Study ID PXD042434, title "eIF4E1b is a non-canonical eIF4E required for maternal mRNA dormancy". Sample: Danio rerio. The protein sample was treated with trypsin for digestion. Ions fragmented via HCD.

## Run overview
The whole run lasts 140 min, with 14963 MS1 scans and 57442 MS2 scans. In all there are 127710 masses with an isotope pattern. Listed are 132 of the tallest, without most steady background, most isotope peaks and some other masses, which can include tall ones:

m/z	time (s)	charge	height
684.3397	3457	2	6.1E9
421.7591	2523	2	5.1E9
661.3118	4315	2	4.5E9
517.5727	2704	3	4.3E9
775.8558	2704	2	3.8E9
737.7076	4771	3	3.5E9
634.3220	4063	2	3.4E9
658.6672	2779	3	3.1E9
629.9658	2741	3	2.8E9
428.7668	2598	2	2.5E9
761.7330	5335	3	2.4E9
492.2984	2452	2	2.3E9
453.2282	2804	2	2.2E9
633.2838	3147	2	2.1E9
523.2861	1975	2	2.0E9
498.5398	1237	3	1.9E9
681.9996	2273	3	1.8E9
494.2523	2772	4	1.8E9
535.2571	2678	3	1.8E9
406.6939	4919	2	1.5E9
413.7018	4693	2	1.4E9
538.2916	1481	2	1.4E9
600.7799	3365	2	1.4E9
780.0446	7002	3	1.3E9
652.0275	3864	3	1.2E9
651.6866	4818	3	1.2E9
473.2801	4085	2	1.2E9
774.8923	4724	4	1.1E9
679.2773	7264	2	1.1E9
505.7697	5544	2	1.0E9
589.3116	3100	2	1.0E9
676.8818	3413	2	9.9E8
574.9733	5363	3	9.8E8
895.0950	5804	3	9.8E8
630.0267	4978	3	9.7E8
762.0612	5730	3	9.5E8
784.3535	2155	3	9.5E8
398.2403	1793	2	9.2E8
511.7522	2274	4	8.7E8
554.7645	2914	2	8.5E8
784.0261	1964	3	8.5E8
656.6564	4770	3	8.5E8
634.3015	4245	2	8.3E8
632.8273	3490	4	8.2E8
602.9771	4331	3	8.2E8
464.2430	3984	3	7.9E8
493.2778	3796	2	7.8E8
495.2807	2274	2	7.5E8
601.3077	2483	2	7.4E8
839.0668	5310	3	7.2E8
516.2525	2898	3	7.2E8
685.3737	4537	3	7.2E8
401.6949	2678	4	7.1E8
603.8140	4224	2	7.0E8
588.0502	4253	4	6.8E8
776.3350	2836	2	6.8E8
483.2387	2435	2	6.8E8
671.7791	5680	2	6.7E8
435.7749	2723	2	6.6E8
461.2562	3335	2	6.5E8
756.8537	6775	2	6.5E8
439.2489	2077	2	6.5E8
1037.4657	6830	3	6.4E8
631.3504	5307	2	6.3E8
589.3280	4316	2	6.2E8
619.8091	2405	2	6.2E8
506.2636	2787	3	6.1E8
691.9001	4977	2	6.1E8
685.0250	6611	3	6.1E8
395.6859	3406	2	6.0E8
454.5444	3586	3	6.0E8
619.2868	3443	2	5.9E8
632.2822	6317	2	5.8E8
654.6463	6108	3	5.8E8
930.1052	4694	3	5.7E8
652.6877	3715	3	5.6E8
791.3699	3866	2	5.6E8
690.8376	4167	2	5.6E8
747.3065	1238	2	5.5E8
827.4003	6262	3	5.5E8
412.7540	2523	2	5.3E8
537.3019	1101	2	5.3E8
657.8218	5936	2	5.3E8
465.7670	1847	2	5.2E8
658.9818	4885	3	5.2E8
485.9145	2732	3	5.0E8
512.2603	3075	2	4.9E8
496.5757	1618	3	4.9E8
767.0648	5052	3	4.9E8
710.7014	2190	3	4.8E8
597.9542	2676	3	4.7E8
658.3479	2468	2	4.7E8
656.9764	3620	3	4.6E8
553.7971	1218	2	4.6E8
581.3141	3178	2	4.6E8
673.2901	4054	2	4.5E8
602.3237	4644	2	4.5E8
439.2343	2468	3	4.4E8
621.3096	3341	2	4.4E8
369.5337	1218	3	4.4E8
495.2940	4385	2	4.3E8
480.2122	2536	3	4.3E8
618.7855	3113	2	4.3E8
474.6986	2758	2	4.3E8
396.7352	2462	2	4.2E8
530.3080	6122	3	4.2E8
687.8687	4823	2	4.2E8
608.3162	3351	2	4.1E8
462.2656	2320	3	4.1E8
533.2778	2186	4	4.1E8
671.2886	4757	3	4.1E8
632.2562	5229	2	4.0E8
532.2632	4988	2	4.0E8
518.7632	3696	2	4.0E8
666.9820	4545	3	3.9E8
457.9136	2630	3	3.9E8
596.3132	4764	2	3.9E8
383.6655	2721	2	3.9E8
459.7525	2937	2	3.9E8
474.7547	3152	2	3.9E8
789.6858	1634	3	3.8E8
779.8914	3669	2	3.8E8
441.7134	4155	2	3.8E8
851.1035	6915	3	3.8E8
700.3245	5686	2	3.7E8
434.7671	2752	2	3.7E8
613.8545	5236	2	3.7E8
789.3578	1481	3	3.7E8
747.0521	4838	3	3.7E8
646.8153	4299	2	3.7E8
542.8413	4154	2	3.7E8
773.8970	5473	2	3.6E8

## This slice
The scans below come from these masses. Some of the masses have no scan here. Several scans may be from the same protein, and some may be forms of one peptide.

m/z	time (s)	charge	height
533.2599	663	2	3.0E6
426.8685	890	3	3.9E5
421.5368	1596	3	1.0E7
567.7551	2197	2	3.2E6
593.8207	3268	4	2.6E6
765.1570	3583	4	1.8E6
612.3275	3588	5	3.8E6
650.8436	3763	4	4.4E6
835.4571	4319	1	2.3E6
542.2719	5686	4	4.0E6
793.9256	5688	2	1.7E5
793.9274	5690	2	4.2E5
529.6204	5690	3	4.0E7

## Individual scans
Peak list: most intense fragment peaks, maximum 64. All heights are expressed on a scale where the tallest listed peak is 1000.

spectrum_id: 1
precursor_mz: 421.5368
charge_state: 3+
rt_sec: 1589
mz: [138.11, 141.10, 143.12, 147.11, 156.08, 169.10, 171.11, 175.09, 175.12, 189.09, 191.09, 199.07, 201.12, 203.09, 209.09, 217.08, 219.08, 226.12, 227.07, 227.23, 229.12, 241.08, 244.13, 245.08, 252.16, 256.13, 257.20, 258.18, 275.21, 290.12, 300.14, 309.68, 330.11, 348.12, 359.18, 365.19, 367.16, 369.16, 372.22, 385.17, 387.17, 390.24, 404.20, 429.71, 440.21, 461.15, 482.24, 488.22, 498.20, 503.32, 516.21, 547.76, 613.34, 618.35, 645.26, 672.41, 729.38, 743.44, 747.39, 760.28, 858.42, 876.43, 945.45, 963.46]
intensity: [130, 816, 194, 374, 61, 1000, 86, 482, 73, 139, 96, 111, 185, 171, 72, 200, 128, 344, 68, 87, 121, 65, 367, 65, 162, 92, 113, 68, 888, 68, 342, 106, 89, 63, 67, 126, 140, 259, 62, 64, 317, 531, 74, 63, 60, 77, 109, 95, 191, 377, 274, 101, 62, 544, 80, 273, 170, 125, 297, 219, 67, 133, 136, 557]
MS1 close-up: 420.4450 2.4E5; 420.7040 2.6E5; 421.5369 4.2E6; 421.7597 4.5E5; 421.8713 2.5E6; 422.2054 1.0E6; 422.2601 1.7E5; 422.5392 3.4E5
Suggested sequence: PAMSEEDLDKK 0.99
Protein: Eukaryotic translation initiation factor 4 gamma 1a isoform X1 (eif4g1a, A0A8M3B020)
Explained peaks: 138.11: y2++, 141.10: a2, 147.11: y1, 169.10: b2, 175.09: int(AM-CO), 189.09: int(SE-CO), 191.09: int(MS-CO), 199.07: int(SE-H2O), 201.12: int(DL-CO), 203.09: int(AM), 217.08: int(SE), 219.08: int(MS), 227.07: int(ED-H2O), 229.12: int(DL), 244.13: int(DK), 245.08: int(ED), 252.16: y4++, 257.20: y2-H2O, 258.18: y2-NH3, 275.21: y2, 290.12: int(AMS), 300.14: b3, 309.68: y5++, 330.11: int(MSE-H2O), 348.12: int(MSE), 359.18: a4, 365.19: y6-H2O++, 369.16: b4-H2O, 372.22: y3-H2O, 387.17: b4, 390.24: y3, 429.71: y7-H2O++, 461.15: int(SEED), 482.24: y8++, 488.22: a5, 498.20: b5-H2O, 503.32: y4, 516.21: b5, 547.76: y9++, 618.35: y5, 645.26: b6, 729.38: y6-H2O, 747.39: y6, 760.28: b7, 858.42: y7-H2O, 876.43: y7, 945.45: y8-H2O, 963.46: y8

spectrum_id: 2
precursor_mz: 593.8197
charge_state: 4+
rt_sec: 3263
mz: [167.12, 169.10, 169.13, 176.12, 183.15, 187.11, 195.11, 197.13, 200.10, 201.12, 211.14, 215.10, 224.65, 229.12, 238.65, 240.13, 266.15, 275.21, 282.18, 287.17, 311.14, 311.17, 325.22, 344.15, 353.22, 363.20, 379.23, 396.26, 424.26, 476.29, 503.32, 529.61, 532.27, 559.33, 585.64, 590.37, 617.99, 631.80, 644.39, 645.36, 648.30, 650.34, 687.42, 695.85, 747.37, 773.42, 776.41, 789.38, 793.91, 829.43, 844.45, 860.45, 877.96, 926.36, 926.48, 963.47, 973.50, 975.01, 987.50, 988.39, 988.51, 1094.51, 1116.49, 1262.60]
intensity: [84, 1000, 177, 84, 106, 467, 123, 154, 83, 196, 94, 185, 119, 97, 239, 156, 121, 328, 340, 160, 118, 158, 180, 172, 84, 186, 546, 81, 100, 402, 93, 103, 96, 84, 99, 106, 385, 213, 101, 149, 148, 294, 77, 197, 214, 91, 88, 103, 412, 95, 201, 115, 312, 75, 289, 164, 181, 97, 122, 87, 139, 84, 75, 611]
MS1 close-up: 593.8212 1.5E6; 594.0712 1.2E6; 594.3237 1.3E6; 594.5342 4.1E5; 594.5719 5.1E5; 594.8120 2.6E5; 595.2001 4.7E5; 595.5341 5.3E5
Compared with scan 1, this peptide measures about 1109.66 Da heavier. Recurring here: scan 1's y2, y4 and y8.
Suggested sequence: AAPALPPPAPVKPAMSEEDLDKK 0.98
Protein: Eukaryotic translation initiation factor 4 gamma 1a isoform X1 (eif4g1a, A0A8M3B020)
Explained peaks: 187.11: y3-NH3++, 240.13: b3, 266.15: int(PPA), 275.21: y2, 282.18: int(PAL), 311.17: b4, 325.22: int(PVK), 344.15: int(DLD), 353.22: int(APAL), 363.20: int(PPPA), 379.23: int(PALP), 396.26: a5, 424.26: b5, 476.29: int(PALPP), 503.32: y4, 529.61: y14+++, 559.33: int(PPPAPV), 585.64: y16+++, 590.37: int(PPAPVK), 617.99: y17+++, 631.80: y11++, 650.34: y18+++, 695.85: y12++, 793.91: y14++, 829.43: y15++, 877.96: b18++, 926.48: y17++, 963.47: y8, 975.01: y18++, 1094.51: y9, 1262.60: y11

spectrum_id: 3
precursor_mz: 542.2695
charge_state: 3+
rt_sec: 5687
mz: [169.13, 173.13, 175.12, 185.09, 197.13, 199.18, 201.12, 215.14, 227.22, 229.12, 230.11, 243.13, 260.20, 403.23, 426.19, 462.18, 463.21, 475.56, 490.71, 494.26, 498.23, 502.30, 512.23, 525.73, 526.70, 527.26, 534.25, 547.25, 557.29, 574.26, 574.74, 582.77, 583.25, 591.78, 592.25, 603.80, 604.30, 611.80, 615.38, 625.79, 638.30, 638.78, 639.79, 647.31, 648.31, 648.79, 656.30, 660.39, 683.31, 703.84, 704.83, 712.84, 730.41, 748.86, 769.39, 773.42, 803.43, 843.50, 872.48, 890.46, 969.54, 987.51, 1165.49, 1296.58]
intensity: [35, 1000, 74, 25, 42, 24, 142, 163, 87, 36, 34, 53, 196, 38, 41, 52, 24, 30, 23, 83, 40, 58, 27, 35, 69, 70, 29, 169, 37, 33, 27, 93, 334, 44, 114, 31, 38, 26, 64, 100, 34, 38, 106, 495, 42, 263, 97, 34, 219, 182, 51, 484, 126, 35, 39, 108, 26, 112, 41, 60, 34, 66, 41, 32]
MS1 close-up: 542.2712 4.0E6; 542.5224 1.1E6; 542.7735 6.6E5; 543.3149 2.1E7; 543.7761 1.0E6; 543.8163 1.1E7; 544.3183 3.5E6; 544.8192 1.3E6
Suggested sequence: no confident match

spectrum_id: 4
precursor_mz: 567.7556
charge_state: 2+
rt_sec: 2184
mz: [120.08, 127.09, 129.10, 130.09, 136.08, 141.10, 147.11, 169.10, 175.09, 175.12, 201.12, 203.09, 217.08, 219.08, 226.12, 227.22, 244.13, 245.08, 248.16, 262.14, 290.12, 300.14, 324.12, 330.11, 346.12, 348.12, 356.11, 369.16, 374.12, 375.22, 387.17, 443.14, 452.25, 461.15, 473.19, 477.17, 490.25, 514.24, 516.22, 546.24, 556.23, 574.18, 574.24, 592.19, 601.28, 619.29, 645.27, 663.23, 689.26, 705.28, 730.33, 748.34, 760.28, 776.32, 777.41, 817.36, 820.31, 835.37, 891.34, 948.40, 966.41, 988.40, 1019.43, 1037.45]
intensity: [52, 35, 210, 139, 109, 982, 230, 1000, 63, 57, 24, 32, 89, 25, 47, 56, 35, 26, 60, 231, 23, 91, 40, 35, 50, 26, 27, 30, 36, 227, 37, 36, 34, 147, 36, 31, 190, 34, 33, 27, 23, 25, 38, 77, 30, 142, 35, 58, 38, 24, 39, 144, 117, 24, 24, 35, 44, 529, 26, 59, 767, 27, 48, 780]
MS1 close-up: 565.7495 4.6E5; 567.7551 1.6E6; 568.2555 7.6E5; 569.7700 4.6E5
Compared with scan 1, the neutral mass is about 128.09 Da lighter. Recurring here: scan 1's b2, b3, b4, b5, b7 and y1. Moved by the same mass: scan 1's y3 to 262.14 (y2 here), y4 to 375.22 (y3 here), y5 to 490.25 (y4 here), y6 to 619.29 (y5 here), y7 to 748.34 (y6 here).
Suggested sequence: PAMSEEDLDK 0.99
Protein: Eukaryotic translation initiation factor 4 gamma 1a isoform X1 (eif4g1a, A0A8M3B020)
Explained peaks: 129.10: y1-H2O, 130.09: y1-NH3, 141.10: a2, 147.11: y1, 169.10: b2, 175.09: int(AM-CO), 203.09: int(AM), 217.08: int(SE), 219.08: int(MS), 244.13: y2-H2O, 245.08: int(ED), 262.14: y2, 290.12: int(AMS), 300.14: b3, 330.11: int(MSE-H2O), 346.12: int(SEE), 348.12: int(MSE), 356.11: int(EED-H2O), 369.16: b4-H2O, 374.12: int(EED), 375.22: y3, 387.17: b4, 461.15: int(SEED), 473.19: int(EDLD), 477.17: int(MSEE), 490.25: y4, 516.22: b5, 601.28: y5-H2O, 619.29: y5, 730.33: y6-H2O, 748.34: y6, 760.28: b7, 817.36: y7-H2O, 835.37: y7, 948.40: y8-H2O, 966.41: y8, 988.40: b9, 1019.43: y9-H2O, 1037.45: y9

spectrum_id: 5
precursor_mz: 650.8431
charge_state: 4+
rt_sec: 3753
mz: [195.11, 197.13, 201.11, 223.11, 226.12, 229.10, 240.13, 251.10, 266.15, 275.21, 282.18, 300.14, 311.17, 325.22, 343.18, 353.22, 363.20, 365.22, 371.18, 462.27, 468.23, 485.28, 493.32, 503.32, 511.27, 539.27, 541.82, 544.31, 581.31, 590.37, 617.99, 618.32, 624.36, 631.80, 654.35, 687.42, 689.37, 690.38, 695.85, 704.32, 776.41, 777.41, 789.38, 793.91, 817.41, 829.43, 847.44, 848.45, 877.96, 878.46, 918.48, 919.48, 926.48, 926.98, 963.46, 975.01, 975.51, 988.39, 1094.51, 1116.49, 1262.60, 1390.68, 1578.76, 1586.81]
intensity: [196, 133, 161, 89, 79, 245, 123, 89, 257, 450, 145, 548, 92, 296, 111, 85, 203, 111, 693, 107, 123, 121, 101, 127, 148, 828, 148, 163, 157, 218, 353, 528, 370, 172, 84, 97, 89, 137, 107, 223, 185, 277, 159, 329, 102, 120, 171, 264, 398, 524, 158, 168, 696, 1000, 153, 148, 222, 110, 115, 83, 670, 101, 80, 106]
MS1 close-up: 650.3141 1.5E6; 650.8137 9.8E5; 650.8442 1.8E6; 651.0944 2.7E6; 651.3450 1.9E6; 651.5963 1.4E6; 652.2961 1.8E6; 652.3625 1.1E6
Relative to scan 2, this peptide measures about 228.09 Da heavier. Shared peaks include scan 2's y11, y11++, y12++, y14++, y15++, y17++, y17+++ and y18++. Moved by the same mass: that scan's b3 to 468.23 (b5 here), b4 to 539.27 (b6 here).
Suggested sequence: PMAAPALPPPAPVKPAMSEEDLDKK 0.99
Protein: Eukaryotic translation initiation factor 4 gamma 1a isoform X1 (eif4g1a, A0A8M3B020)
Explained peaks: 195.11: int(PP), 197.13: int(PV), 201.11: a2, 229.10: b2, 240.13: int(AAP), 266.15: int(PPA), 275.21: y2, 282.18: int(PAL), 300.14: b3, 311.17: int(AAPA), 325.22: int(PVK), 343.18: a4, 353.22: int(APAL), 363.20: int(PPPA), 365.22: int(PAPV), 371.18: b4, 462.27: int(PPAPV), 468.23: b5, 493.32: int(PAPVK), 503.32: y4, 511.27: a6, 539.27: b6, 590.37: int(PPAPVK), 617.99: y17+++, 618.32: y17+++ iso1, 624.36: int(PVKPAM), 631.80: y11++, 695.85: y12++, 793.91: y14++, 829.43: y15++, 877.96: y16++, 878.46: y16++ iso1, 918.48: b19-H2O++, 926.48: y17++, 926.98: y17++ iso1, 963.46: y8, 975.01: y18++, 975.51: y18++ iso1, 1094.51: y9, 1262.60: y11, 1390.68: y12, 1586.81: y14

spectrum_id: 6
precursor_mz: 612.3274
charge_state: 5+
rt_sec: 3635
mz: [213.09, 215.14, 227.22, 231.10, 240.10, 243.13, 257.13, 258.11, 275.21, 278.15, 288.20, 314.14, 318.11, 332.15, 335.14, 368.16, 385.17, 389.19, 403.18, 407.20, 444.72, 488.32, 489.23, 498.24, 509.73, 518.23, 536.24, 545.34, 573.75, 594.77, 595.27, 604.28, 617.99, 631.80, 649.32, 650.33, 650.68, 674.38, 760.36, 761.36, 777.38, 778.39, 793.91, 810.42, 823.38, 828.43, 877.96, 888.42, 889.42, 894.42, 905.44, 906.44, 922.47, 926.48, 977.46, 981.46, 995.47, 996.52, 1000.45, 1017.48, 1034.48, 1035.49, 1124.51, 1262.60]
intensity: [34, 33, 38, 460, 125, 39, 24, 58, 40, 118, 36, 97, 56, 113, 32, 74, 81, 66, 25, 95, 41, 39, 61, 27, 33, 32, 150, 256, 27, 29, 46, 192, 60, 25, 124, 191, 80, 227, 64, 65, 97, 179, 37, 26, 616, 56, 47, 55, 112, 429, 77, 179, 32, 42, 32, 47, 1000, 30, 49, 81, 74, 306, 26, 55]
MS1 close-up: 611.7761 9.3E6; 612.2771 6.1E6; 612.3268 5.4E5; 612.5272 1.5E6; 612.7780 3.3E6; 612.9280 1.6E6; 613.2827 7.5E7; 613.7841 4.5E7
Compared with scan 5, this peptide measures about 457.26 Da heavier. Recurring here: scan 5's y2, y11, y11++, y14++, y16++, y17++ and y17+++. Shifted by that mass: that scan's b4 to 828.43 (b8 here), b6 to 996.52 (b10 here).
Suggested sequence: ETVKPMAAPALPPPAPVKPAMSEEDLDKK 0.90
Protein: Eukaryotic translation initiation factor 4 gamma 1a isoform X1 (eif4g1a, A0A8M3B020)
Explained peaks: 213.09: b2-H2O, 231.10: b2, 275.21: y2, 389.19: y10+++, 617.99: y17+++, 631.80: y11++, 793.91: y14++, 810.42: b8-H2O, 828.43: b8, 877.96: y16++, 926.48: y17++, 996.52: b10, 1262.60: y11
Likely also present: GMEQQLEEMK (2+), giving 278.15: y2, 318.11: b3, 407.20: y3, 536.24: y4, 649.32: y5, 777.38: y6, 905.44: y7, 1034.48: y8

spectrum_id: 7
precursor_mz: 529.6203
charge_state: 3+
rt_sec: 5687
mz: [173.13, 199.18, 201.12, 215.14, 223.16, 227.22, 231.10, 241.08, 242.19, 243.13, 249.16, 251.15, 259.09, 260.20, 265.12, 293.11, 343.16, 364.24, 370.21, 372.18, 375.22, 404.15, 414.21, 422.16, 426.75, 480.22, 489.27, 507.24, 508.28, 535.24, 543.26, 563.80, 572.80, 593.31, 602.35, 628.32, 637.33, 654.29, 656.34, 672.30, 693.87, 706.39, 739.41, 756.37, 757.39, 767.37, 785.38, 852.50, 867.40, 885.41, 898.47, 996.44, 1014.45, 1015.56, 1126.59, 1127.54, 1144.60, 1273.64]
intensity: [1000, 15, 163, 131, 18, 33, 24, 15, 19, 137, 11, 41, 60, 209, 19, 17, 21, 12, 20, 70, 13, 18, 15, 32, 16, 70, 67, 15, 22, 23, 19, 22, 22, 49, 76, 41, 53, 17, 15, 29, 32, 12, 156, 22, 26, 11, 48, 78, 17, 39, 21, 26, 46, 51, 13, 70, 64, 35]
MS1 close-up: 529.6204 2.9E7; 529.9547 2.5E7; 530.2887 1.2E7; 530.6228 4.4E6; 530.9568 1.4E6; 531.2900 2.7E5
Suggested sequence: SIIEEYLHINDLK 0.99
Protein: Eukaryotic translation initiation factor 4 gamma 1a isoform X1 (eif4g1a, A0A8M3B020)
Explained peaks: 173.13: a2, 201.12: b2, 215.14: int(IE-CO), 223.16: int(LH-CO), 231.10: int(EE-CO), 241.08: int(EE-H2O), 242.19: y2-H2O, 243.13: int(IE), 251.15: int(LH), 259.09: int(EE), 260.20: y2, 265.12: int(EY-CO), 293.11: int(EY), 343.16: int(IND), 364.24: int(LHI), 370.21: y6++, 372.18: int(IEE), 375.22: y3, 404.15: int(EEY-H2O), 414.21: int(YLH), 422.16: int(EEY), 426.75: y7++, 480.22: int(HIND), 489.27: y4, 508.28: y8++, 535.24: int(IEEY), 543.26: int(EYLH), 563.80: y9-H2O++, 572.80: y9++, 602.35: y5, 628.32: y10-H2O++, 637.33: y10++, 693.87: y11++, 739.41: y6, 852.50: y7, 1015.56: y8, 1126.59: y9-H2O, 1144.60: y9, 1273.64: y10

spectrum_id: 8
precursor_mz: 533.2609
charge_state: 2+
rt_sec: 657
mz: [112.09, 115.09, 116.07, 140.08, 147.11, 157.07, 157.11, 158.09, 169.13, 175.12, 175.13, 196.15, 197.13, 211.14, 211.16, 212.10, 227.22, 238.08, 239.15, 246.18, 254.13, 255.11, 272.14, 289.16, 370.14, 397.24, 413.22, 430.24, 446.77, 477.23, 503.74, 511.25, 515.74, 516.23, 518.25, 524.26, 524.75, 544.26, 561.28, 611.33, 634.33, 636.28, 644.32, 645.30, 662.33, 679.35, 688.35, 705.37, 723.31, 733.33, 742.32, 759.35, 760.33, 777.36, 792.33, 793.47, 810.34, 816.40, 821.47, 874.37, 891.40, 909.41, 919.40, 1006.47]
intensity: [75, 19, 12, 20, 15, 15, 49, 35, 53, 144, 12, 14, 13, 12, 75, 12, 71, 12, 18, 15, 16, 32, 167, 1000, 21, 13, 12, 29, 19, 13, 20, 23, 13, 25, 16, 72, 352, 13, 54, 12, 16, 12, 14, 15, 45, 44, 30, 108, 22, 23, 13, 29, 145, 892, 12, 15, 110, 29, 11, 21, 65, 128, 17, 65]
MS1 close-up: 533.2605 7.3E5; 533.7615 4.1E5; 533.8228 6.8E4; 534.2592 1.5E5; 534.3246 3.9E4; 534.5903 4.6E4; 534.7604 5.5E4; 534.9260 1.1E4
Suggested sequence: RVSSMTDNR 0.99
Protein: Eukaryotic translation initiation factor 4 gamma 1a isoform X1 (eif4g1a, A0A8M3B020)
Explained peaks: 112.09: R-NH3 immonium, 157.11: y1-H2O, 158.09: y1-NH3, 175.12: y1, 239.15: b2-NH3, 272.14: y2-NH3, 289.16: y2, 413.22: b4-NH3, 430.24: b4, 524.26: prec-H2O++, 524.75: prec-NH3++, 544.26: b5-NH3, 561.28: b5, 634.33: a6, 636.28: y5, 644.32: b6-H2O, 645.30: b6-NH3, 662.33: b6, 723.31: y6, 759.35: b7-H2O, 760.33: b7-NH3, 777.36: b7, 792.33: y7-H2O, 810.34: y7, 874.37: b8-NH3, 891.40: b8, 909.41: y8

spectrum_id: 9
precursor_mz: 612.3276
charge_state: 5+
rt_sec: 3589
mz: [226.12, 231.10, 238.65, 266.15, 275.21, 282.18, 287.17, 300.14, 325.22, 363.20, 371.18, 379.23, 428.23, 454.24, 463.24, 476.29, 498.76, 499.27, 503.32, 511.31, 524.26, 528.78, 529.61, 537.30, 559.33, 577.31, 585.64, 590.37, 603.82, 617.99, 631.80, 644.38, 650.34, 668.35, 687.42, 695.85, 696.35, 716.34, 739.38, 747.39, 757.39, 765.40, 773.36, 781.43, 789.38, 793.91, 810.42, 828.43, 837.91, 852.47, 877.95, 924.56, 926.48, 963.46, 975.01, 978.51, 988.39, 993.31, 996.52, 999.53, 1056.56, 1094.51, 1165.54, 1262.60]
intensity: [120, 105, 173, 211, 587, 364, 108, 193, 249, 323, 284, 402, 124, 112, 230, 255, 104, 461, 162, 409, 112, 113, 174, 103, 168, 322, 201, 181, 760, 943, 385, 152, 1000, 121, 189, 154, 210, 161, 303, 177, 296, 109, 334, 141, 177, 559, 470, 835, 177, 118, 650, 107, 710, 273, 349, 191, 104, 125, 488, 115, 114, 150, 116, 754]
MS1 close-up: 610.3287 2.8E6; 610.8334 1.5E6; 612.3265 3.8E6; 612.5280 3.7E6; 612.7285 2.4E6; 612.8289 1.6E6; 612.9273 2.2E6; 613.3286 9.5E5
The same precursor as scan 6. The peaks in common include scan 6's b10, y2, y11, y11++, y14++, y16++, y17++ and y17+++.
Suggested sequence: ETVKPMAAPALPPPAPVKPAMSEEDLDKK 0.99
Protein: Eukaryotic translation initiation factor 4 gamma 1a isoform X1 (eif4g1a, A0A8M3B020)
Explained peaks: 231.10: b2, 266.15: int(PPA), 275.21: y2, 282.18: int(PAL), 300.14: int(PMA), 325.22: int(VKP), 363.20: int(PPPA), 371.18: int(PMAA), 379.23: int(PALP), 454.24: b9-H2O++, 463.24: b9++, 476.29: int(PALPP), 498.76: b10++, 503.32: y4, 529.61: y14+++, 537.30: b5-H2O, 559.33: int(PPPAPV), 585.64: y16+++, 590.37: int(PPAPVK), 617.99: y17+++, 631.80: y11++, 650.34: y18+++, 668.35: b6-H2O, 695.85: y12++, 696.35: y12++ iso1, 739.38: b7-H2O, 747.39: y6, 757.39: b7, 793.91: y14++, 810.42: b8-H2O, 828.43: b8, 877.95: y16++, 926.48: y17++, 963.46: y8, 975.01: y18++, 978.51: b10-H2O, 996.52: b10, 1094.51: y9, 1165.54: y10, 1262.60: y11
Likely also present: APGFAHLAGLDR (2+), giving 226.12: b3, 765.40: b8, 781.43: y7, 852.47: y8, 999.53: y9, 1056.56: y10

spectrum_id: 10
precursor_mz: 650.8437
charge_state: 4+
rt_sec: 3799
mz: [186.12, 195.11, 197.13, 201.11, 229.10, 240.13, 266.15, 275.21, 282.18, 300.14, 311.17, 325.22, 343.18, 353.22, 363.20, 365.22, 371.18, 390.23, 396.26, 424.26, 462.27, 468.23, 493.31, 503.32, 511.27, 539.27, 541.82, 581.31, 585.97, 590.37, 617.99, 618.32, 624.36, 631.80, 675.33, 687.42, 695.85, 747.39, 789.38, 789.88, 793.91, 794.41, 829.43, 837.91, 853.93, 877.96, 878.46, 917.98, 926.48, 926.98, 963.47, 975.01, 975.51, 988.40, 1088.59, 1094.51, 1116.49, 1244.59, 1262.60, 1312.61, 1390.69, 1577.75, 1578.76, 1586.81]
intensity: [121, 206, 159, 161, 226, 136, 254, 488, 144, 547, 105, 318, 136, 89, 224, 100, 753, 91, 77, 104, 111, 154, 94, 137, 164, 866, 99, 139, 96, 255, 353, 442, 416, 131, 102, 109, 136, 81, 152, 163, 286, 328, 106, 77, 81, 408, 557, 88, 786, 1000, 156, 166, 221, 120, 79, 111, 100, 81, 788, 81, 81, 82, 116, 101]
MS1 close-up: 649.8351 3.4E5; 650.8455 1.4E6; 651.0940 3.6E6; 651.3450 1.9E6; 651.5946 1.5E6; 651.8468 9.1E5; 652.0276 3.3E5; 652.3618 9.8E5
The same precursor as scan 5. Recurring here: scan 5's y12++, y14, y14++, y15++, y16++, y17++, y17+++ and y18++.
Suggested sequence: PMAAPALPPPAPVKPAMSEEDLDKK 0.99
Protein: Eukaryotic translation initiation factor 4 gamma 1a isoform X1 (eif4g1a, A0A8M3B020)
Explained peaks: 195.11: int(PP), 197.13: int(PV), 201.11: a2, 229.10: b2, 240.13: int(AAP), 266.15: int(PPA), 275.21: y2, 282.18: int(PAL), 300.14: b3, 311.17: int(AAPA), 325.22: int(PVK), 343.18: a4, 353.22: int(APAL), 363.20: int(PPPA), 365.22: int(PAPV), 371.18: b4, 390.23: y3, 396.26: int(APVK), 462.27: int(PPAPV), 468.23: b5, 493.31: int(PAPVK), 503.32: y4, 511.27: a6, 539.27: b6, 590.37: int(PPAPVK), 617.99: y17+++, 618.32: y17+++ iso1, 624.36: int(PVKPAM), 631.80: y11++, 695.85: y12++, 747.39: y6, 793.91: y14++, 794.41: y14++ iso1, 829.43: y15++, 877.96: y16++, 878.46: y16++ iso1, 926.48: y17++, 926.98: y17++ iso1, 963.47: y8, 975.01: y18++, 975.51: y18++ iso1, 1094.51: y9, 1244.59: y11-H2O, 1262.60: y11, 1390.69: y12, 1586.81: y14

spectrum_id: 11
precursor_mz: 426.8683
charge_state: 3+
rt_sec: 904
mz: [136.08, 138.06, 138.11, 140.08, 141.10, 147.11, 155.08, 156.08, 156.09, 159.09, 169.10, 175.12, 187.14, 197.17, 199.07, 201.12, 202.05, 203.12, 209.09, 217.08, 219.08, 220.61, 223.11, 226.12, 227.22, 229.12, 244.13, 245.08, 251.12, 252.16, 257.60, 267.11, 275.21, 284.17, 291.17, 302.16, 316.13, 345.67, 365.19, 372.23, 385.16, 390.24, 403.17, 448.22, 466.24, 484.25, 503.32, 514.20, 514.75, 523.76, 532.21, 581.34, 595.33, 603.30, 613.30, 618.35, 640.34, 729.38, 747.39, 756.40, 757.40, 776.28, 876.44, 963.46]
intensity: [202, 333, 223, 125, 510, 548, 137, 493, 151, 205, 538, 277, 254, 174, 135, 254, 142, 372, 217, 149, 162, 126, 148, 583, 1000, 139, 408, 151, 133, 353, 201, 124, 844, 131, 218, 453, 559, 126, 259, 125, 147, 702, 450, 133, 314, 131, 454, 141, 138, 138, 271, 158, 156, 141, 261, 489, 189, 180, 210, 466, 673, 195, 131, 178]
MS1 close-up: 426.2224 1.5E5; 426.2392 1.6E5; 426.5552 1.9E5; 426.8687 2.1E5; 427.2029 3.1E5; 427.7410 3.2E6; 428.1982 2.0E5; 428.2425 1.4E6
Against scan 1, this peptide measures about 15.99 Da heavier. Recurring here: scan 1's y2++, y3, y4, y4++, y5, y6, y7 and y8. Shifted by that mass: scan 1's b3 to 316.13, b4 to 403.17, b5 to 532.21, b7 to 776.28.
Suggested sequence: PAM(+15.99)SEEDLDKK 0.99
Protein: Eukaryotic translation initiation factor 4 gamma 1a isoform X1 (eif4g1a, A0A8M3B020)
Explained peaks: 138.11: y2++, 141.10: a2, 147.11: y1, 169.10: b2, 199.07: int(SE-H2O), 201.12: int(DL-CO), 217.08: int(SE), 219.08: int(AM(+15.99)), 229.12: int(DL), 244.13: int(DK), 245.08: int(ED), 252.16: y4++, 275.21: y2, 316.13: b3, 365.19: y6-H2O++, 372.23: y3-H2O, 385.16: b4-H2O, 390.24: y3, 403.17: b4, 503.32: y4, 514.20: b5-H2O, 532.21: b5, 618.35: y5, 729.38: y6-H2O, 747.39: y6, 776.28: b7, 876.44: y7, 963.46: y8

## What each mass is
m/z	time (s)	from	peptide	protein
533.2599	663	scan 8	RVSSMTDNR	eif4g1a
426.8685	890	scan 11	PAM(+15.99)SEEDLDKK	eif4g1a
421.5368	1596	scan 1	PAMSEEDLDKK	eif4g1a
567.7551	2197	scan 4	PAMSEEDLDK	eif4g1a
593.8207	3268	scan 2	AAPALPPPAPVKPAMSEEDLDKK	eif4g1a
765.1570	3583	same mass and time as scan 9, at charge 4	ETVKPMAAPALPPPAPVKPAMSEEDLDKK	eif4g1a
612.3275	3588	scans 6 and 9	ETVKPMAAPALPPPAPVKPAMSEEDLDKK	eif4g1a
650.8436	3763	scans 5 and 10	PMAAPALPPPAPVKPAMSEEDLDKK	eif4g1a
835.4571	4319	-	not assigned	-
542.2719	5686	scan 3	not assigned	-
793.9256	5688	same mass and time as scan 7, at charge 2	SIIEEYLHINDLK	eif4g1a
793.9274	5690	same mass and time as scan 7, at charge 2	SIIEEYLHINDLK	eif4g1a
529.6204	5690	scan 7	SIIEEYLHINDLK	eif4g1a

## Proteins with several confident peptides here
- Scans 1, 2, 4, 5, 6, 7, 8, 9, 10 and 11: 7 peptides of Eukaryotic translation initiation factor 4 gamma 1a isoform X1 (eif4g1a, A0A8M3B020). These scans cover residues 1238-1246, 1258-1286 and 1289-1301 of its 1640 residues.